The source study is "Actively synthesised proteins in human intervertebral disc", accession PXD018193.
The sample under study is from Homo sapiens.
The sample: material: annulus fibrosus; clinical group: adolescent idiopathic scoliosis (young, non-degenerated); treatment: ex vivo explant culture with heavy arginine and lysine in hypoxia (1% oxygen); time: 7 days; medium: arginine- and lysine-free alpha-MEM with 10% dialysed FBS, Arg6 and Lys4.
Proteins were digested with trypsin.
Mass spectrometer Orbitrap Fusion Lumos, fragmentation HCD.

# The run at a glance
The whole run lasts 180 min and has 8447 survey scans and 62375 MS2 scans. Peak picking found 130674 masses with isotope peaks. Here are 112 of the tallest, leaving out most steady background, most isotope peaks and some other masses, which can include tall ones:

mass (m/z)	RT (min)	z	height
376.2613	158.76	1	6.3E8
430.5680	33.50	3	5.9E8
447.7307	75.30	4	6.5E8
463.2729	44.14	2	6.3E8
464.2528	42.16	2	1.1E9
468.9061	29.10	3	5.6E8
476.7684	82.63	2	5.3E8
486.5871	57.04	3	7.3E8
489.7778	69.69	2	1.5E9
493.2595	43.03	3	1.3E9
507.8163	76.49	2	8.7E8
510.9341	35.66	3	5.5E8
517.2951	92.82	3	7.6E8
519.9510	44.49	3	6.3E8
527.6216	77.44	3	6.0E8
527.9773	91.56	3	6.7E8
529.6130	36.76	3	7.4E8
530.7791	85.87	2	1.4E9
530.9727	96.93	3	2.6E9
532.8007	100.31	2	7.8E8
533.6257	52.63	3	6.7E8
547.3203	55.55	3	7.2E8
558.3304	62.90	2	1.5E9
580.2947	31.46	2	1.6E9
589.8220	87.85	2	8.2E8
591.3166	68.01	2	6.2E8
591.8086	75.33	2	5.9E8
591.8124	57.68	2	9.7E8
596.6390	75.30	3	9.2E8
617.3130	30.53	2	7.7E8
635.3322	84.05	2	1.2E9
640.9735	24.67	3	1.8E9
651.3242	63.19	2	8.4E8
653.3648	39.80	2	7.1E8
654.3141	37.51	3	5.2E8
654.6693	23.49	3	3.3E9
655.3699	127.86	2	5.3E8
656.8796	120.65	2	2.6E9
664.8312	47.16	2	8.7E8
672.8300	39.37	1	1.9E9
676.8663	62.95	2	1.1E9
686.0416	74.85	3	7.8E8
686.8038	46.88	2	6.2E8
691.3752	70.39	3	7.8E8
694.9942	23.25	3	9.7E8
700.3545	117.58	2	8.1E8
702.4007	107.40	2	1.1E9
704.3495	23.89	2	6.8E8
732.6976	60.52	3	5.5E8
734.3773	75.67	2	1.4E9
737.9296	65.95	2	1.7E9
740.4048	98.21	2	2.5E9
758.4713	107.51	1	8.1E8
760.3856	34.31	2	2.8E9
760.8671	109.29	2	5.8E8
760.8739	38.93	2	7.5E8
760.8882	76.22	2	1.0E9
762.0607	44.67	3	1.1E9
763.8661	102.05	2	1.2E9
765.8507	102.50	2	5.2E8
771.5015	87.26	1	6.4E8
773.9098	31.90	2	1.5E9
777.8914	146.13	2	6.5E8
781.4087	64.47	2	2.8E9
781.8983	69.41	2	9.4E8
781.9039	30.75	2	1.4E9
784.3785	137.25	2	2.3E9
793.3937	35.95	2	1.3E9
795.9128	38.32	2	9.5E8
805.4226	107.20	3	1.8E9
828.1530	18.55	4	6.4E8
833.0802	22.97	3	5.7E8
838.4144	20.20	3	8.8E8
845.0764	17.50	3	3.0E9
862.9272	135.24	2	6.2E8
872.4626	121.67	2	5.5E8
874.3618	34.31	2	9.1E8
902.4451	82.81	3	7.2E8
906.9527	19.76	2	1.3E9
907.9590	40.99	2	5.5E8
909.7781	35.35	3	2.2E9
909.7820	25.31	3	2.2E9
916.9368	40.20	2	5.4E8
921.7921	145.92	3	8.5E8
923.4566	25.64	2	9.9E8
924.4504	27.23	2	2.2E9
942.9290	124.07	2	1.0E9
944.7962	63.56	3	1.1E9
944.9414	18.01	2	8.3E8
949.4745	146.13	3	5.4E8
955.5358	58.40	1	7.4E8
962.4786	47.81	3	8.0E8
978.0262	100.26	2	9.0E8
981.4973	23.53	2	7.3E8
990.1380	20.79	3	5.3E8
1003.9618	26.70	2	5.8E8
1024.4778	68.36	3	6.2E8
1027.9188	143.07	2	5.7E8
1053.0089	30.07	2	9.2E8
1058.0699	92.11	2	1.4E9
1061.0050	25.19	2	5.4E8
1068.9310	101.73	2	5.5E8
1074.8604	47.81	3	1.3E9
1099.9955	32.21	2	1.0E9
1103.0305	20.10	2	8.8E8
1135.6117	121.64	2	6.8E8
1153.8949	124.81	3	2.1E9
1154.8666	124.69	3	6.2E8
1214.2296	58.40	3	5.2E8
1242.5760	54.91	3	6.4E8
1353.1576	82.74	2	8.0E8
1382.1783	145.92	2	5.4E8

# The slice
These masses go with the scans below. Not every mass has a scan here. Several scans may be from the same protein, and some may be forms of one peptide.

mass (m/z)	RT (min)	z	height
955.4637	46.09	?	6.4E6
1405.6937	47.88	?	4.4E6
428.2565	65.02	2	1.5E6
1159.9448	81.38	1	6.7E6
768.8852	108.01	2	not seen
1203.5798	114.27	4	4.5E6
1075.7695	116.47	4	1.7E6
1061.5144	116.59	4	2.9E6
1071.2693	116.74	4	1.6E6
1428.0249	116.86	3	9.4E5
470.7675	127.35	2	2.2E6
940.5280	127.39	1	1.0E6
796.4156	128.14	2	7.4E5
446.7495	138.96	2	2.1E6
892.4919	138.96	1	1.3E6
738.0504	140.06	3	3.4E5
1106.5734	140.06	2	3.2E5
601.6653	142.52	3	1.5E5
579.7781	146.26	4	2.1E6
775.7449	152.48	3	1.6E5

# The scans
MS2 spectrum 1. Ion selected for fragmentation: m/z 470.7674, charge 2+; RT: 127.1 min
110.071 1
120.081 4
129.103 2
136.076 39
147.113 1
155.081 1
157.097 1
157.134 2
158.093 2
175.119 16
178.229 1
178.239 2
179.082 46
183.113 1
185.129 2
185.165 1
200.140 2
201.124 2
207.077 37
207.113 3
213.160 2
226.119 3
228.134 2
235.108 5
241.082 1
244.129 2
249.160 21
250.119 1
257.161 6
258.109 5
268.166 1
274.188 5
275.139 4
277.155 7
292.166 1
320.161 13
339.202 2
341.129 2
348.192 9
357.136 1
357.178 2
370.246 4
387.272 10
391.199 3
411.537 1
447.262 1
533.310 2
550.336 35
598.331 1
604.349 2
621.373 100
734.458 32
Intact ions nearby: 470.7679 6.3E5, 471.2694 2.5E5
ID: [Carbamyl]-YIAYLVR, good
Fragment assignments:
175.119  y1+
274.188  y2+
387.272  y3+
550.336  y4+
621.373  y5+
734.458  y6+
207.077  b1+
320.161  b2+
391.199  b3+
158.093  y1-NH3+
257.161  y2-NH3+
370.246  y3-NH3+
533.310  y4-NH3+
604.349  y5-NH3+
179.082  a1+
292.166  a2+
157.134  internal IA-CO
185.129  internal IA
185.165  internal LV-CO
207.113  internal AY-CO
213.160  internal LV
235.108  internal AY
249.160  internal YL-CO
277.155  internal YL
348.192  internal IAY
447.262  internal AYLV
136.076  immonium Y

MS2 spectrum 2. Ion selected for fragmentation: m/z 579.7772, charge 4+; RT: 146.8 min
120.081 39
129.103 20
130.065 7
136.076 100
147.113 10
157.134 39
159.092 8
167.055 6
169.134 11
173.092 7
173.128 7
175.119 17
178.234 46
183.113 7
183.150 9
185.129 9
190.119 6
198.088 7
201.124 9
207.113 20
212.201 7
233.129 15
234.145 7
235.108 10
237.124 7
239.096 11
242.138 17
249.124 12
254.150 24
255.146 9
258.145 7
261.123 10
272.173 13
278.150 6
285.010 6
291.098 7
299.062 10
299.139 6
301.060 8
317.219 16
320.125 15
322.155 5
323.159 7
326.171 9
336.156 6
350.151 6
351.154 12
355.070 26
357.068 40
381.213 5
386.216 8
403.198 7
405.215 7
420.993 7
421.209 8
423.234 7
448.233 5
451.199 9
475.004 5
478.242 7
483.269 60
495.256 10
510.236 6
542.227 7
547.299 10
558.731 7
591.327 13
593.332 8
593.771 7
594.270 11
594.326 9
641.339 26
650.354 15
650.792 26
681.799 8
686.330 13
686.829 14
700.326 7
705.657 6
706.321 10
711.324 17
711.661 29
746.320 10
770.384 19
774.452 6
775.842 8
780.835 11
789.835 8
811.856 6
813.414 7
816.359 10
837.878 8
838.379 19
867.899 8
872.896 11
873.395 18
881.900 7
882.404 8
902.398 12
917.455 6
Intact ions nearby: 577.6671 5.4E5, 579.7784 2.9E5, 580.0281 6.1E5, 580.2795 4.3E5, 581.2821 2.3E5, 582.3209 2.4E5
ID: ALGSAIEYTIENVFESAPNPR, carrying a calcium ion in place of two protons (+37.947 Da) at an undetermined site, good
Fragment assignments:
175.119  y1+
272.173  y2+
386.216  y3+
483.269  y4+
242.138  y4++
641.339  y6+
770.384  y7+
917.455  y8+
837.878  y14++
902.398  y15++
185.129  b2+
255.146  y2-NH3+
157.134  a2+
258.145  internal LGS
120.081  immonium F
136.076  immonium Y

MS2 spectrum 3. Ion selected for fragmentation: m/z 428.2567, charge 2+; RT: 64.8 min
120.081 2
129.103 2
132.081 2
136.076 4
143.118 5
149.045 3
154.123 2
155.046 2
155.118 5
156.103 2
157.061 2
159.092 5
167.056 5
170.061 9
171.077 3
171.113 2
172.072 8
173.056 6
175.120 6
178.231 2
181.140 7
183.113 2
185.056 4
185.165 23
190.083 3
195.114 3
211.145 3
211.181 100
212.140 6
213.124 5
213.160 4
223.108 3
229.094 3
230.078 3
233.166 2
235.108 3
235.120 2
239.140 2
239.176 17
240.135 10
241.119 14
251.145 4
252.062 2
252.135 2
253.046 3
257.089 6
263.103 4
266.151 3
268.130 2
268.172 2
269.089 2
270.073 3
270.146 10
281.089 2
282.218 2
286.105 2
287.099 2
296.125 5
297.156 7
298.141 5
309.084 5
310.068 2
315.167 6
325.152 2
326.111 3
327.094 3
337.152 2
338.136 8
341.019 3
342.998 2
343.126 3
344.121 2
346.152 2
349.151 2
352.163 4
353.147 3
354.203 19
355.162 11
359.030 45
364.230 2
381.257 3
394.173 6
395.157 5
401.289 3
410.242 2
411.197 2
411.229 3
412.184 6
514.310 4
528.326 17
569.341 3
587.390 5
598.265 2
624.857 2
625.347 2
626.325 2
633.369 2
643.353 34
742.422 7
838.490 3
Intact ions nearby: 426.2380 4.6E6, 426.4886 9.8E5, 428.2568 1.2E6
ID: LVDFLSR[Label:13C(6)], firm
Fragment assignments:
181.140  y1+
268.172  y2+
381.257  y3+
528.326  y4+
643.353  y5+
742.422  y6+
213.160  b2+
251.145  y2-NH3+
364.230  y3-NH3+
625.347  y5-H2O+
626.325  y5-NH3+
185.165  a2+
120.081  immonium F

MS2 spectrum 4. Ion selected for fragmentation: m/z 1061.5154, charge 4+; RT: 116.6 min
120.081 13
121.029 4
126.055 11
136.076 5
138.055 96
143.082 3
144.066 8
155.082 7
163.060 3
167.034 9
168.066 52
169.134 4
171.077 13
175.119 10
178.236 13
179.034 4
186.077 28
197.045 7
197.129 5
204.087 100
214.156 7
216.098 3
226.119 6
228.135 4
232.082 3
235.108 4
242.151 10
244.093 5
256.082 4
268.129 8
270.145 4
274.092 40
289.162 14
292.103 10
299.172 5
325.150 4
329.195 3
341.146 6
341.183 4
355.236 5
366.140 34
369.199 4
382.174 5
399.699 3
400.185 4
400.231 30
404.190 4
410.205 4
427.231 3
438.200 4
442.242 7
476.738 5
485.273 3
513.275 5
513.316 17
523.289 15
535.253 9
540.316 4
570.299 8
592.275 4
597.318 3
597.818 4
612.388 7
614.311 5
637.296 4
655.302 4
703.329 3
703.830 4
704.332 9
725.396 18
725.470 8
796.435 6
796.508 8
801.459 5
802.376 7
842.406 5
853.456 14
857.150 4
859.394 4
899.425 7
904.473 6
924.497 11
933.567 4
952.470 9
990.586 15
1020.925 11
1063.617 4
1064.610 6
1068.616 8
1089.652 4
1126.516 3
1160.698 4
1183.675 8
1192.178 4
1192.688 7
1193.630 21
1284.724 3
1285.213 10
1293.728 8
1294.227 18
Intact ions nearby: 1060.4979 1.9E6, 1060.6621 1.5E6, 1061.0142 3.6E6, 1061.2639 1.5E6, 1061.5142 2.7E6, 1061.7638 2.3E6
ID: QLINALQINNTAVGHALVLPAGR carrying about 1858 Da of N-glycan of unsettled composition, taking the precursor as the M+2 isotope peak, good
Fragment assignments:
175.119  y1+
400.231  y4+
513.316  y5+
612.388  y6+
725.470  y7+
796.508  y8+
933.567  y9+
990.586  y10+
1089.652  y11+
1160.698  y12+
242.151  b2+
355.236  b3+
540.316  b5+
523.289  b5-NH3+
214.156  a2+
138.055  oxonium HexNAc fragment
144.066  oxonium HexNAc fragment
168.066  oxonium HexNAc-2H2O
186.077  oxonium HexNAc-H2O
204.087  oxonium HexNAc
366.140  oxonium HexHexNAc
1192.178  Y0++
1293.728  Y1++
216.098  internal NT
226.119  internal PAG
228.135  internal IN
299.172  internal INA
427.231  internal NALQ
1192.688  Y0++ isotope
1294.227  Y1++ isotope

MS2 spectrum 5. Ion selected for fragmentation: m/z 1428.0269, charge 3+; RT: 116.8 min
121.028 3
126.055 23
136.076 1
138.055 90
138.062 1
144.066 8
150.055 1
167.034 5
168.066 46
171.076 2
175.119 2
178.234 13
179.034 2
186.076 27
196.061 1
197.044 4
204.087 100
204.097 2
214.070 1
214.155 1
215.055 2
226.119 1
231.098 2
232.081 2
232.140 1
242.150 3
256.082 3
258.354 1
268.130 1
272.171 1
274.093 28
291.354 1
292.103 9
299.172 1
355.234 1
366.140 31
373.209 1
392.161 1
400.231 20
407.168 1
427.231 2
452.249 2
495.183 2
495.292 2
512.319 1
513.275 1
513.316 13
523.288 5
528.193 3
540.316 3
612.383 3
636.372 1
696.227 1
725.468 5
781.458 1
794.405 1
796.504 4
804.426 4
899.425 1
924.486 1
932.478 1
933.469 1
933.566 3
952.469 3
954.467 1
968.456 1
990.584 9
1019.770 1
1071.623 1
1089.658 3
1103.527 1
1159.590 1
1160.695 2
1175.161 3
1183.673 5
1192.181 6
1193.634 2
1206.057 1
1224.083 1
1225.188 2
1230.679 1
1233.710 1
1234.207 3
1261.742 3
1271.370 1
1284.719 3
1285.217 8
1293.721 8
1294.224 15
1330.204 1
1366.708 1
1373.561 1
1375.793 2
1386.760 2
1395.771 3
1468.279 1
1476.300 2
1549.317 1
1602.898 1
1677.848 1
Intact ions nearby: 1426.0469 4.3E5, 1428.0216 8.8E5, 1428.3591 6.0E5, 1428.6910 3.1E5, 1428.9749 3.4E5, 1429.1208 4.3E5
ID: QLINALQINNTAVGHALVLPAGR with an N-glycan of about 1899 Da, composition not settled, good
Fragment assignments:
175.119  y1+
232.140  y2+
400.231  y4+
513.316  y5+
612.383  y6+
725.468  y7+
796.504  y8+
933.566  y9+
990.584  y10+
1089.658  y11+
1160.695  y12+
1261.742  y13+
1375.793  y14+
1602.898  y16+
1071.623  y21++
242.150  b2+
355.234  b3+
540.316  b5+
781.458  b7+
452.249  b4-NH3+
523.288  b5-NH3+
636.372  b6-NH3+
214.155  a2+
512.319  a5+
138.055  oxonium HexNAc fragment
144.066  oxonium HexNAc fragment
168.066  oxonium HexNAc-2H2O
186.076  oxonium HexNAc-H2O
204.087  oxonium HexNAc
366.140  oxonium HexHexNAc
528.193  oxonium Hex2HexNAc
1192.181  Y0++
1293.721  Y1++
1468.279  Y2+Fuc++
1476.300  Y3++
226.119  internal PAG
299.172  internal INA
427.231  internal NALQ
1294.224  Y1++ isotope

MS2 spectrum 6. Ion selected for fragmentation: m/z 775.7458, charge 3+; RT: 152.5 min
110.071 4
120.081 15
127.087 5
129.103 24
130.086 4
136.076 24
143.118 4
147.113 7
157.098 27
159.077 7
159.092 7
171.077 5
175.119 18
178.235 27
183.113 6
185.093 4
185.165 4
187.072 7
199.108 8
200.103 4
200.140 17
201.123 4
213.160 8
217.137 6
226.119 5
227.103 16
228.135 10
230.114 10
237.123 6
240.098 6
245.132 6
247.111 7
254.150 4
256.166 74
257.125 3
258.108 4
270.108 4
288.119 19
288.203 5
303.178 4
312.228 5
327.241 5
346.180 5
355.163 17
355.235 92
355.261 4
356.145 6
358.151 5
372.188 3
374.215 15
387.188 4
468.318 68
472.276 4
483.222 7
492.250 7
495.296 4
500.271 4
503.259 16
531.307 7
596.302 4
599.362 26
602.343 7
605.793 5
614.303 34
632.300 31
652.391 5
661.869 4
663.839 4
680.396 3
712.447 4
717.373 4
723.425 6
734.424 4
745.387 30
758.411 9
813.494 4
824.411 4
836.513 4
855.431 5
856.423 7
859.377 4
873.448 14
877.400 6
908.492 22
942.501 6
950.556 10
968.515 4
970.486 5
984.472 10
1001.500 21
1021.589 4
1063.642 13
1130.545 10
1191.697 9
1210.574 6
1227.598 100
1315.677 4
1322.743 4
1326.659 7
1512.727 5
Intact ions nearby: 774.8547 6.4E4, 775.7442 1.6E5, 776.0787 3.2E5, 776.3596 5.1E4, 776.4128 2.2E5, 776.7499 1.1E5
ID: [Carbamyl]-IVVLMLTGEVPEQQLEEAQR, good
Fragment assignments:
175.119  y1+
303.178  y2+
374.215  y3+
503.259  y4+
632.300  y5+
745.387  y6+
873.448  y7+
1001.500  y8+
1130.545  y9+
1227.598  y10+
614.303  y10++
1326.659  y11+
663.839  y11++
1512.727  y13+
157.098  b1+
256.166  b2+
355.235  b3+
468.318  b4+
599.362  b5+
712.447  b6+
813.494  b7+
855.431  y7-H2O+
856.423  y7-NH3+
984.472  y8-NH3+
492.250  y8-H2O++
1210.574  y10-NH3+
605.793  y10-NH3++
129.103  a1+
327.241  a3+
159.077  internal TG
185.165  internal VL-CO
187.072  internal GE
199.108  internal PE-CO
200.103  internal AQ
213.160  internal VL
217.137  internal LM-CO
227.103  internal PE
230.114  internal EQ-CO
240.098  internal EQ-H2O
245.132  internal LM
257.125  internal QQ
258.108  internal EQ
270.108  internal TGE-H2O
288.119  internal TGE
312.228  internal VVL
346.180  internal MLT
355.163  internal PEQ
387.188  internal TGEV
483.222  internal PEQQ
596.302  internal PEQQL

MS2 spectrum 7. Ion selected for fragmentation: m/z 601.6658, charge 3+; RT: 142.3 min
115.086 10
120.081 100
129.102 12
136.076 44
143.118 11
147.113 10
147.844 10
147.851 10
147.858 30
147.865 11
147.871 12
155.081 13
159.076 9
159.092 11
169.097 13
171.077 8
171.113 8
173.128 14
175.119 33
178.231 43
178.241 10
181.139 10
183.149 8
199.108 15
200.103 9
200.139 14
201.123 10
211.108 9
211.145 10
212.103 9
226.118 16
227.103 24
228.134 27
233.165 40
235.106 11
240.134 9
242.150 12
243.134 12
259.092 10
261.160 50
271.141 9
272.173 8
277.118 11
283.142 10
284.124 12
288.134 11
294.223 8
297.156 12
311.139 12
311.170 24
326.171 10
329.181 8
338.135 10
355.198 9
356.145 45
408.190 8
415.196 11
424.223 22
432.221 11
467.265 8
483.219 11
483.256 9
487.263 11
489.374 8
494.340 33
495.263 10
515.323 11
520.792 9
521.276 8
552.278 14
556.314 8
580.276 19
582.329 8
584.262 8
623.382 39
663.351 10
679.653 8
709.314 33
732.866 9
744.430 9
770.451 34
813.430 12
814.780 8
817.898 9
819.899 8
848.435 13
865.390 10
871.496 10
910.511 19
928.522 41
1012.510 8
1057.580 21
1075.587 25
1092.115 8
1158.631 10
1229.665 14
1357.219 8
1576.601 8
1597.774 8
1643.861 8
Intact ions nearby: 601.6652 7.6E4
ID: VQSLQATFGTFESILR[Label:13C(6)], firm
Fragment assignments:
181.139  y1+
294.223  y2+
494.340  y4+
623.382  y5+
770.451  y6+
871.496  y7+
928.522  y8+
1075.587  y9+
228.134  b2+
556.314  b5+
910.511  y8-H2O+
1057.580  y9-H2O+
1158.631  y10-H2O+
1229.665  y11-H2O+
211.108  b2-NH3+
297.156  b3-H2O+
200.139  a2+
311.170  internal QSL-H2O
329.181  internal QSL
120.081  immonium F

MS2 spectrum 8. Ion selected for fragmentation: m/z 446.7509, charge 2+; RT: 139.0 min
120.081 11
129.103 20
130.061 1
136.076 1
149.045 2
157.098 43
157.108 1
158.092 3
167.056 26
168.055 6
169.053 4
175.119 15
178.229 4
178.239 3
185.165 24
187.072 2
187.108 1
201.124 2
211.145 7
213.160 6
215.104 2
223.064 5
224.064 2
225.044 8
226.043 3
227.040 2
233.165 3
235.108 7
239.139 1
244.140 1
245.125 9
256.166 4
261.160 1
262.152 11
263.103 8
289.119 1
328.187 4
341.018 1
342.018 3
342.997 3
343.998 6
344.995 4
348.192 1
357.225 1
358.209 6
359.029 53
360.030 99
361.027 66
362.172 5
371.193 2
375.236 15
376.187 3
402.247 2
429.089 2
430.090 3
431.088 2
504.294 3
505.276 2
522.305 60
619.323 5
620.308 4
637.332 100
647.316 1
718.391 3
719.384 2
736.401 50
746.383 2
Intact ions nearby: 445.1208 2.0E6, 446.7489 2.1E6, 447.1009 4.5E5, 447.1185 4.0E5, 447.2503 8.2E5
ID: [Carbamyl]-LVDFLSR, good
Fragment assignments:
175.119  y1+
262.152  y2+
375.236  y3+
522.305  y4+
637.332  y5+
736.401  y6+
157.098  b1+
256.166  b2+
371.193  b3+
157.108  y1-H2O+
158.092  y1-NH3+
244.140  y2-H2O+
245.125  y2-NH3+
357.225  y3-H2O+
358.209  y3-NH3+
504.294  y4-H2O+
505.276  y4-NH3+
619.323  y5-H2O+
620.308  y5-NH3+
129.103  a1+
187.108  internal VD-CO
201.124  internal LS
215.104  internal VD
233.165  internal FL-CO
235.108  internal DF-CO
261.160  internal FL
263.103  internal DF
348.192  internal FLS
362.172  internal VDF
376.187  internal DFL
120.081  immonium F

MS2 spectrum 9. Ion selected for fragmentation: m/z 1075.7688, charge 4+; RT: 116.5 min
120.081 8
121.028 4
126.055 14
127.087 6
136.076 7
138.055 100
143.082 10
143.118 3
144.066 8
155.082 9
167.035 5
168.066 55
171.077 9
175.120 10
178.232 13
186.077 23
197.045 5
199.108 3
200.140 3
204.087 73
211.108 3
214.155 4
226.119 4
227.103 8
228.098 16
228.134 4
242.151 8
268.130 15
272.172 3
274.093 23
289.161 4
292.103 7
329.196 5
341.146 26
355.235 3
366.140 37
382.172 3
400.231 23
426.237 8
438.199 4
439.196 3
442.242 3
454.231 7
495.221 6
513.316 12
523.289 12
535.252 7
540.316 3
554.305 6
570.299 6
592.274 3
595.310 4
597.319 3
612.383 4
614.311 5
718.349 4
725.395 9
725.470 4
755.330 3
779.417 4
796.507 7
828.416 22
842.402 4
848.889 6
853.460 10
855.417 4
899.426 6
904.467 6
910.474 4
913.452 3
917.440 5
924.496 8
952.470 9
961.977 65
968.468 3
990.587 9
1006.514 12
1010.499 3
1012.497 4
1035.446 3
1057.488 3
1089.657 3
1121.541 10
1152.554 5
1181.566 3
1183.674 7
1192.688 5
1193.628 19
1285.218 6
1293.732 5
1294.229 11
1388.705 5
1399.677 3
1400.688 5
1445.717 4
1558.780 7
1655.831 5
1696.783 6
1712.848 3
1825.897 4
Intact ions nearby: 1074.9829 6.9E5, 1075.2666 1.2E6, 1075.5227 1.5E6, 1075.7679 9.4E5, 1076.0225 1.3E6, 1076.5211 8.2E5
ID: not identified

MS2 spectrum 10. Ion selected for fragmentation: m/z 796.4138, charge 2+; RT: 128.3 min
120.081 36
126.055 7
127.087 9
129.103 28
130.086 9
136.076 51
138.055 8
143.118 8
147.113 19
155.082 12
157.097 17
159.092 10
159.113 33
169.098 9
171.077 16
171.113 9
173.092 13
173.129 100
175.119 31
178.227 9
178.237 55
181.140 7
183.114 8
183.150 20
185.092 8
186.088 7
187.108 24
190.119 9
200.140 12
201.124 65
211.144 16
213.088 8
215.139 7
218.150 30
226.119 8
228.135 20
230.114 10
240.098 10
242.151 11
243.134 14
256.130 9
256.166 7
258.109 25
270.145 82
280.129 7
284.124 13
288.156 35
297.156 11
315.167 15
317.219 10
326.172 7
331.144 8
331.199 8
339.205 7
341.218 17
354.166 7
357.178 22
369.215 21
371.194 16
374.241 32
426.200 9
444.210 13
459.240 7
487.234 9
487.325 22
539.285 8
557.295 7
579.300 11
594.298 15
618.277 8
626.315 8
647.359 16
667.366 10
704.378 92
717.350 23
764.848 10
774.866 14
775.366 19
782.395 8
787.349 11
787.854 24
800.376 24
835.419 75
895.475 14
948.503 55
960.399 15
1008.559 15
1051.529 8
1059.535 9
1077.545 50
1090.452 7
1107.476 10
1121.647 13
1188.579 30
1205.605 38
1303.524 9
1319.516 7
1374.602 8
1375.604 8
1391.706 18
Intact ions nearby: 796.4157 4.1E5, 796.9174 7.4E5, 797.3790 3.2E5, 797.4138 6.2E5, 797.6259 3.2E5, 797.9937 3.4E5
ID: SISVQELMGC[Carbamidomethyl]LGVAK, firm
Fragment assignments:
147.113  y1+
218.150  y2+
317.219  y3+
374.241  y4+
487.325  y5+
647.359  y6+
704.378  y7+
835.419  y8+
948.503  y9+
1077.545  y10+
1205.605  y11+
1391.706  y13+
201.124  b2+
288.156  b3+
129.103  y1-H2O+
130.086  y1-NH3+
200.140  y2-H2O+
1059.535  y10-H2O+
1188.579  y11-NH3+
594.298  y11-H2O++
183.114  b2-H2O+
270.145  b3-H2O+
369.215  b4-H2O+
626.315  b6-H2O+
173.129  a2+
143.118  internal LG-CO
157.097  internal GV
159.113  internal SV-CO
169.098  internal SV-H2O
171.113  internal LG
187.108  internal SV
215.139  internal EL-CO
228.135  internal VQ
230.114  internal QE-CO
240.098  internal QE-H2O
243.134  internal EL
258.109  internal QE
297.156  internal SVQ-H2O
315.167  internal SVQ
331.144  internal GC[Carbamidomethyl]L
341.218  internal LGVA
357.178  internal VQE
371.194  internal QEL
444.210  internal SVQE

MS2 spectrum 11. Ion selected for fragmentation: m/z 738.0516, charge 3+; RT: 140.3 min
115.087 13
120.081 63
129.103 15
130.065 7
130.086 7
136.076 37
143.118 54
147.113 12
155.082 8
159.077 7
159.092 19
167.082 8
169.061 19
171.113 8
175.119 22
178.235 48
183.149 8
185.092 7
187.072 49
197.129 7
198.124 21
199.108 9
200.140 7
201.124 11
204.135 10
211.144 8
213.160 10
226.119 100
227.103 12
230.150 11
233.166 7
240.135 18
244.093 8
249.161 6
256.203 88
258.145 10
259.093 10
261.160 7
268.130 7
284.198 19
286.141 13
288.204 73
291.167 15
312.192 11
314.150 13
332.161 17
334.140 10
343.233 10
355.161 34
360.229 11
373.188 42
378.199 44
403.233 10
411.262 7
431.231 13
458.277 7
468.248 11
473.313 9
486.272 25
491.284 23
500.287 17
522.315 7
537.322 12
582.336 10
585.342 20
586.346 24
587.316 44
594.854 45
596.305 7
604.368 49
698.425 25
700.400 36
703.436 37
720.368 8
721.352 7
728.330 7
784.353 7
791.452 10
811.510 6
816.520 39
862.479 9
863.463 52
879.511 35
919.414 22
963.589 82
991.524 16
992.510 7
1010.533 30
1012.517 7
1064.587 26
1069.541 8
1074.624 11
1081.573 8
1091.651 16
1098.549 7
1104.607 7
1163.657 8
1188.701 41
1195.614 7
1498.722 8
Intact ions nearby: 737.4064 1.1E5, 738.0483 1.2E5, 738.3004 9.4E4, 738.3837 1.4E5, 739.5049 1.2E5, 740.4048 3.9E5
ID: [Carbamidomethyl]-LLPSFVSSENAFYLSPDIR, good
Fragment assignments:
175.119  y1+
288.204  y2+
403.233  y3+
500.287  y4+
587.316  y5+
700.400  y6+
863.463  y7+
1010.533  y8+
1081.573  y9+
1195.614  y10+
1498.722  y13+
171.113  b1+
284.198  b2+
1012.517  y18-H2O++
143.118  a1+
256.203  a2+
314.150  internal PSF-H2O
332.161  internal PSF
431.231  internal PSFV
120.081  immonium F
136.076  immonium Y

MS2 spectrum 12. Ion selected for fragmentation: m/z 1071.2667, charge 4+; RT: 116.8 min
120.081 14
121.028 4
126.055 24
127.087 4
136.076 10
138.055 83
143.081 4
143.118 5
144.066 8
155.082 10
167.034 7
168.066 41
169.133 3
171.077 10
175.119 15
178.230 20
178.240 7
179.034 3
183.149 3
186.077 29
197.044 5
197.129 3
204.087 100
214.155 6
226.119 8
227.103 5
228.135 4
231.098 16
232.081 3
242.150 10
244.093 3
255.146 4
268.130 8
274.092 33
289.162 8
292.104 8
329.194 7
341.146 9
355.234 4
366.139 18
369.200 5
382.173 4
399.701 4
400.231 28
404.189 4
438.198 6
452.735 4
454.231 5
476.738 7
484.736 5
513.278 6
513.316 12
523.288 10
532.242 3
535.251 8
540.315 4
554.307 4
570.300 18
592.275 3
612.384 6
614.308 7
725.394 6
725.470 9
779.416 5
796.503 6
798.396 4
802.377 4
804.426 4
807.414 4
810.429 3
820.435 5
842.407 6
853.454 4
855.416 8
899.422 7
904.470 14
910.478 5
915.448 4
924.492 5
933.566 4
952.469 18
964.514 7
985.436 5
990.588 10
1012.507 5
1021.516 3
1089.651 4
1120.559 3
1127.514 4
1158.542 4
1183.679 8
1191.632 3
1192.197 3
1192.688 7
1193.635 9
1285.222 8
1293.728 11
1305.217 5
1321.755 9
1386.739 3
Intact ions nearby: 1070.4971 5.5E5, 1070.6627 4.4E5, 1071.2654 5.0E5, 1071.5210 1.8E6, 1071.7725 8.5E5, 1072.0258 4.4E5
ID: not identified

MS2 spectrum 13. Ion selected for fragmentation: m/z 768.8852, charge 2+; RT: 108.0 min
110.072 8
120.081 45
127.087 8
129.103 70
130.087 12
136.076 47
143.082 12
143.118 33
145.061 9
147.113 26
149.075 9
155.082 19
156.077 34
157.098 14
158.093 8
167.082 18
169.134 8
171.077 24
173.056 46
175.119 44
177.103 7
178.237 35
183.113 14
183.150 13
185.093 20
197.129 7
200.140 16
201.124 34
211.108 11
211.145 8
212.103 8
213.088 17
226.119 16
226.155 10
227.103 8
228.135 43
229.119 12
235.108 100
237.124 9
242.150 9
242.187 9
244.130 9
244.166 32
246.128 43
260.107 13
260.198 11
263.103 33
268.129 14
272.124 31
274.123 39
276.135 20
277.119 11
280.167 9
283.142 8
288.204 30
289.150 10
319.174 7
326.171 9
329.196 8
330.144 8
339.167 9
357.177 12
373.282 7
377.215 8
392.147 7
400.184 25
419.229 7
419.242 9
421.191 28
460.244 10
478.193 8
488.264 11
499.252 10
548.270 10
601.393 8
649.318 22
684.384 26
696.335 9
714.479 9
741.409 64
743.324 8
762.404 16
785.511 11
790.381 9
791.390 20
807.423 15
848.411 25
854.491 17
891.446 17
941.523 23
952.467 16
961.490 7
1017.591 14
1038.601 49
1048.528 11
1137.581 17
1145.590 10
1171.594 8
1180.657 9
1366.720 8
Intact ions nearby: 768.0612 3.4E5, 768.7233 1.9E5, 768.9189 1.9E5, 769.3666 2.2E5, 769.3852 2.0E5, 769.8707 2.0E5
ID: [Carbamyl]-EVQVFEITENSAK, good
Fragment assignments:
147.113  y1+
419.229  y4+
548.270  y5+
649.318  y6+
762.404  y7+
891.446  y8+
1137.581  y10+
173.056  b1+
272.124  b2+
400.184  b3+
499.252  b4+
129.103  y1-H2O+
130.087  y1-NH3+
200.140  y2-H2O+
201.124  y2-NH3+
145.061  a1+
244.130  a2+
120.081  immonium F

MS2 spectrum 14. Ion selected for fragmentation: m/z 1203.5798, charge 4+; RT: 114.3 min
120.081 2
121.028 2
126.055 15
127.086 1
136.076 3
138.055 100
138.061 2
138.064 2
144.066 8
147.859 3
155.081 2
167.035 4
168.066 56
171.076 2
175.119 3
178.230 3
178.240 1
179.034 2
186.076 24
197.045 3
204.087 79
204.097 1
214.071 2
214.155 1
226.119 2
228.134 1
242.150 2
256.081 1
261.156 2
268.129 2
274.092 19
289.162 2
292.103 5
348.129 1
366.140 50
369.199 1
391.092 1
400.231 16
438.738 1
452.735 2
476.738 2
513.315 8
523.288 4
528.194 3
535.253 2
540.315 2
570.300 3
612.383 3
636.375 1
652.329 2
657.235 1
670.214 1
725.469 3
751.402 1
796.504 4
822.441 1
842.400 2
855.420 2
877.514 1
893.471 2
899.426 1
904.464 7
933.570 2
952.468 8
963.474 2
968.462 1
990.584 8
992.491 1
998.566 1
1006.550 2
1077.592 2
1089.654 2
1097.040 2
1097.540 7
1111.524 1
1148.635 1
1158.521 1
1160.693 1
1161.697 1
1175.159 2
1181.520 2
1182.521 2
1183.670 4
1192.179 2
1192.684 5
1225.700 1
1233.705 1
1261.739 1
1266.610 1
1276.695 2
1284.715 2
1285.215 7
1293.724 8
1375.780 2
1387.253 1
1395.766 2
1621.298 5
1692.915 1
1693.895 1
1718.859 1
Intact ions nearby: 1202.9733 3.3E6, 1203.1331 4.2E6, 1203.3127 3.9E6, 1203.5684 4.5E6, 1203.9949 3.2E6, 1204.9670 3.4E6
ID: QLINALQINNTAVGHALVLPAGR plus an N-glycan near 2426 Da; its composition is open, taking the precursor as the M+2 isotope peak, good
Fragment assignments:
175.119  y1+
400.231  y4+
513.315  y5+
612.383  y6+
725.469  y7+
796.504  y8+
933.570  y9+
990.584  y10+
1089.654  y11+
1160.693  y12+
1261.739  y13+
1375.780  y14+
242.150  b2+
540.315  b5+
1006.550  y20-NH3++
523.288  b5-NH3+
636.375  b6-NH3+
877.514  b8-NH3+
1276.695  b12-H2O+
214.155  a2+
138.055  oxonium HexNAc fragment
144.066  oxonium HexNAc fragment
168.066  oxonium HexNAc-2H2O
186.076  oxonium HexNAc-H2O
204.087  oxonium HexNAc
366.140  oxonium HexHexNAc
528.194  oxonium Hex2HexNAc
1192.179  Y0++
1293.724  Y1++
226.119  internal PAG
228.134  internal IN
1161.697  y12+ isotope
1192.684  Y0++ isotope

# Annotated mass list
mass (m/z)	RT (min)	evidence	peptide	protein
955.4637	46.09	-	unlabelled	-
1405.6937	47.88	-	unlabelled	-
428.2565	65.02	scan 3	LVDFLSR[Label:13C(6)]	COL6A3
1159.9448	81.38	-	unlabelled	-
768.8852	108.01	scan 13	[Carbamyl]-EVQVFEITENSAK	COL6A3
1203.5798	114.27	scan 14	QLINALQINNTAVGHALVLPAGR with an N-glycan of about 2426 Da, composition not settled, taking the precursor as the M+2 isotope peak	COL6A3
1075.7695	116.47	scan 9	unlabelled	-
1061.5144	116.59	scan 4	QLINALQINNTAVGHALVLPAGR with an N-glycan of about 1858 Da, composition not settled, taking the precursor as the M+2 isotope peak	COL6A3
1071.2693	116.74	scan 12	unlabelled	-
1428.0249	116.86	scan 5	QLINALQINNTAVGHALVLPAGR plus an N-glycan near 1899 Da; its composition is open	COL6A3
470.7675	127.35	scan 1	[Carbamyl]-YIAYLVR	COL6A3
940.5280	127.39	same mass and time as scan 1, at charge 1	[Carbamyl]-YIAYLVR	COL6A3
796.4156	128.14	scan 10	SISVQELMGC[Carbamidomethyl]LGVAK	SMOC2
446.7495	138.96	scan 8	[Carbamyl]-LVDFLSR	COL6A3
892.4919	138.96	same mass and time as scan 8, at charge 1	[Carbamyl]-LVDFLSR	COL6A3
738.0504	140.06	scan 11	[Carbamidomethyl]-LLPSFVSSENAFYLSPDIR	COL6A3
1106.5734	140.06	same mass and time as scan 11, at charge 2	[Carbamidomethyl]-LLPSFVSSENAFYLSPDIR	COL6A3
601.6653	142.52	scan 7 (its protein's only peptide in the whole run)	VQSLQATFGTFESILR[Label:13C(6)]	CKAP4 (rests on one peptide)
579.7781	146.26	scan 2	ALGSAIEYTIENVFESAPNPR, carrying a calcium ion in place of two protons (+37.947 Da) at an undetermined site	COL6A3
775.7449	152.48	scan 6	[Carbamyl]-IVVLMLTGEVPEQQLEEAQR	COL6A3

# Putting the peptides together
- Scans 1, 2, 3, 4, 5, 6, 8, 11, 13 and 14: 7 peptides of Collagen alpha-3(VI) chain (COL6A3, P12111). These scans cover residues 2550-2572, 2641-2647, 2698-2704, 2714-2734, 2738-2757, 2815-2833 and 2994-3006 of its 3177 residues.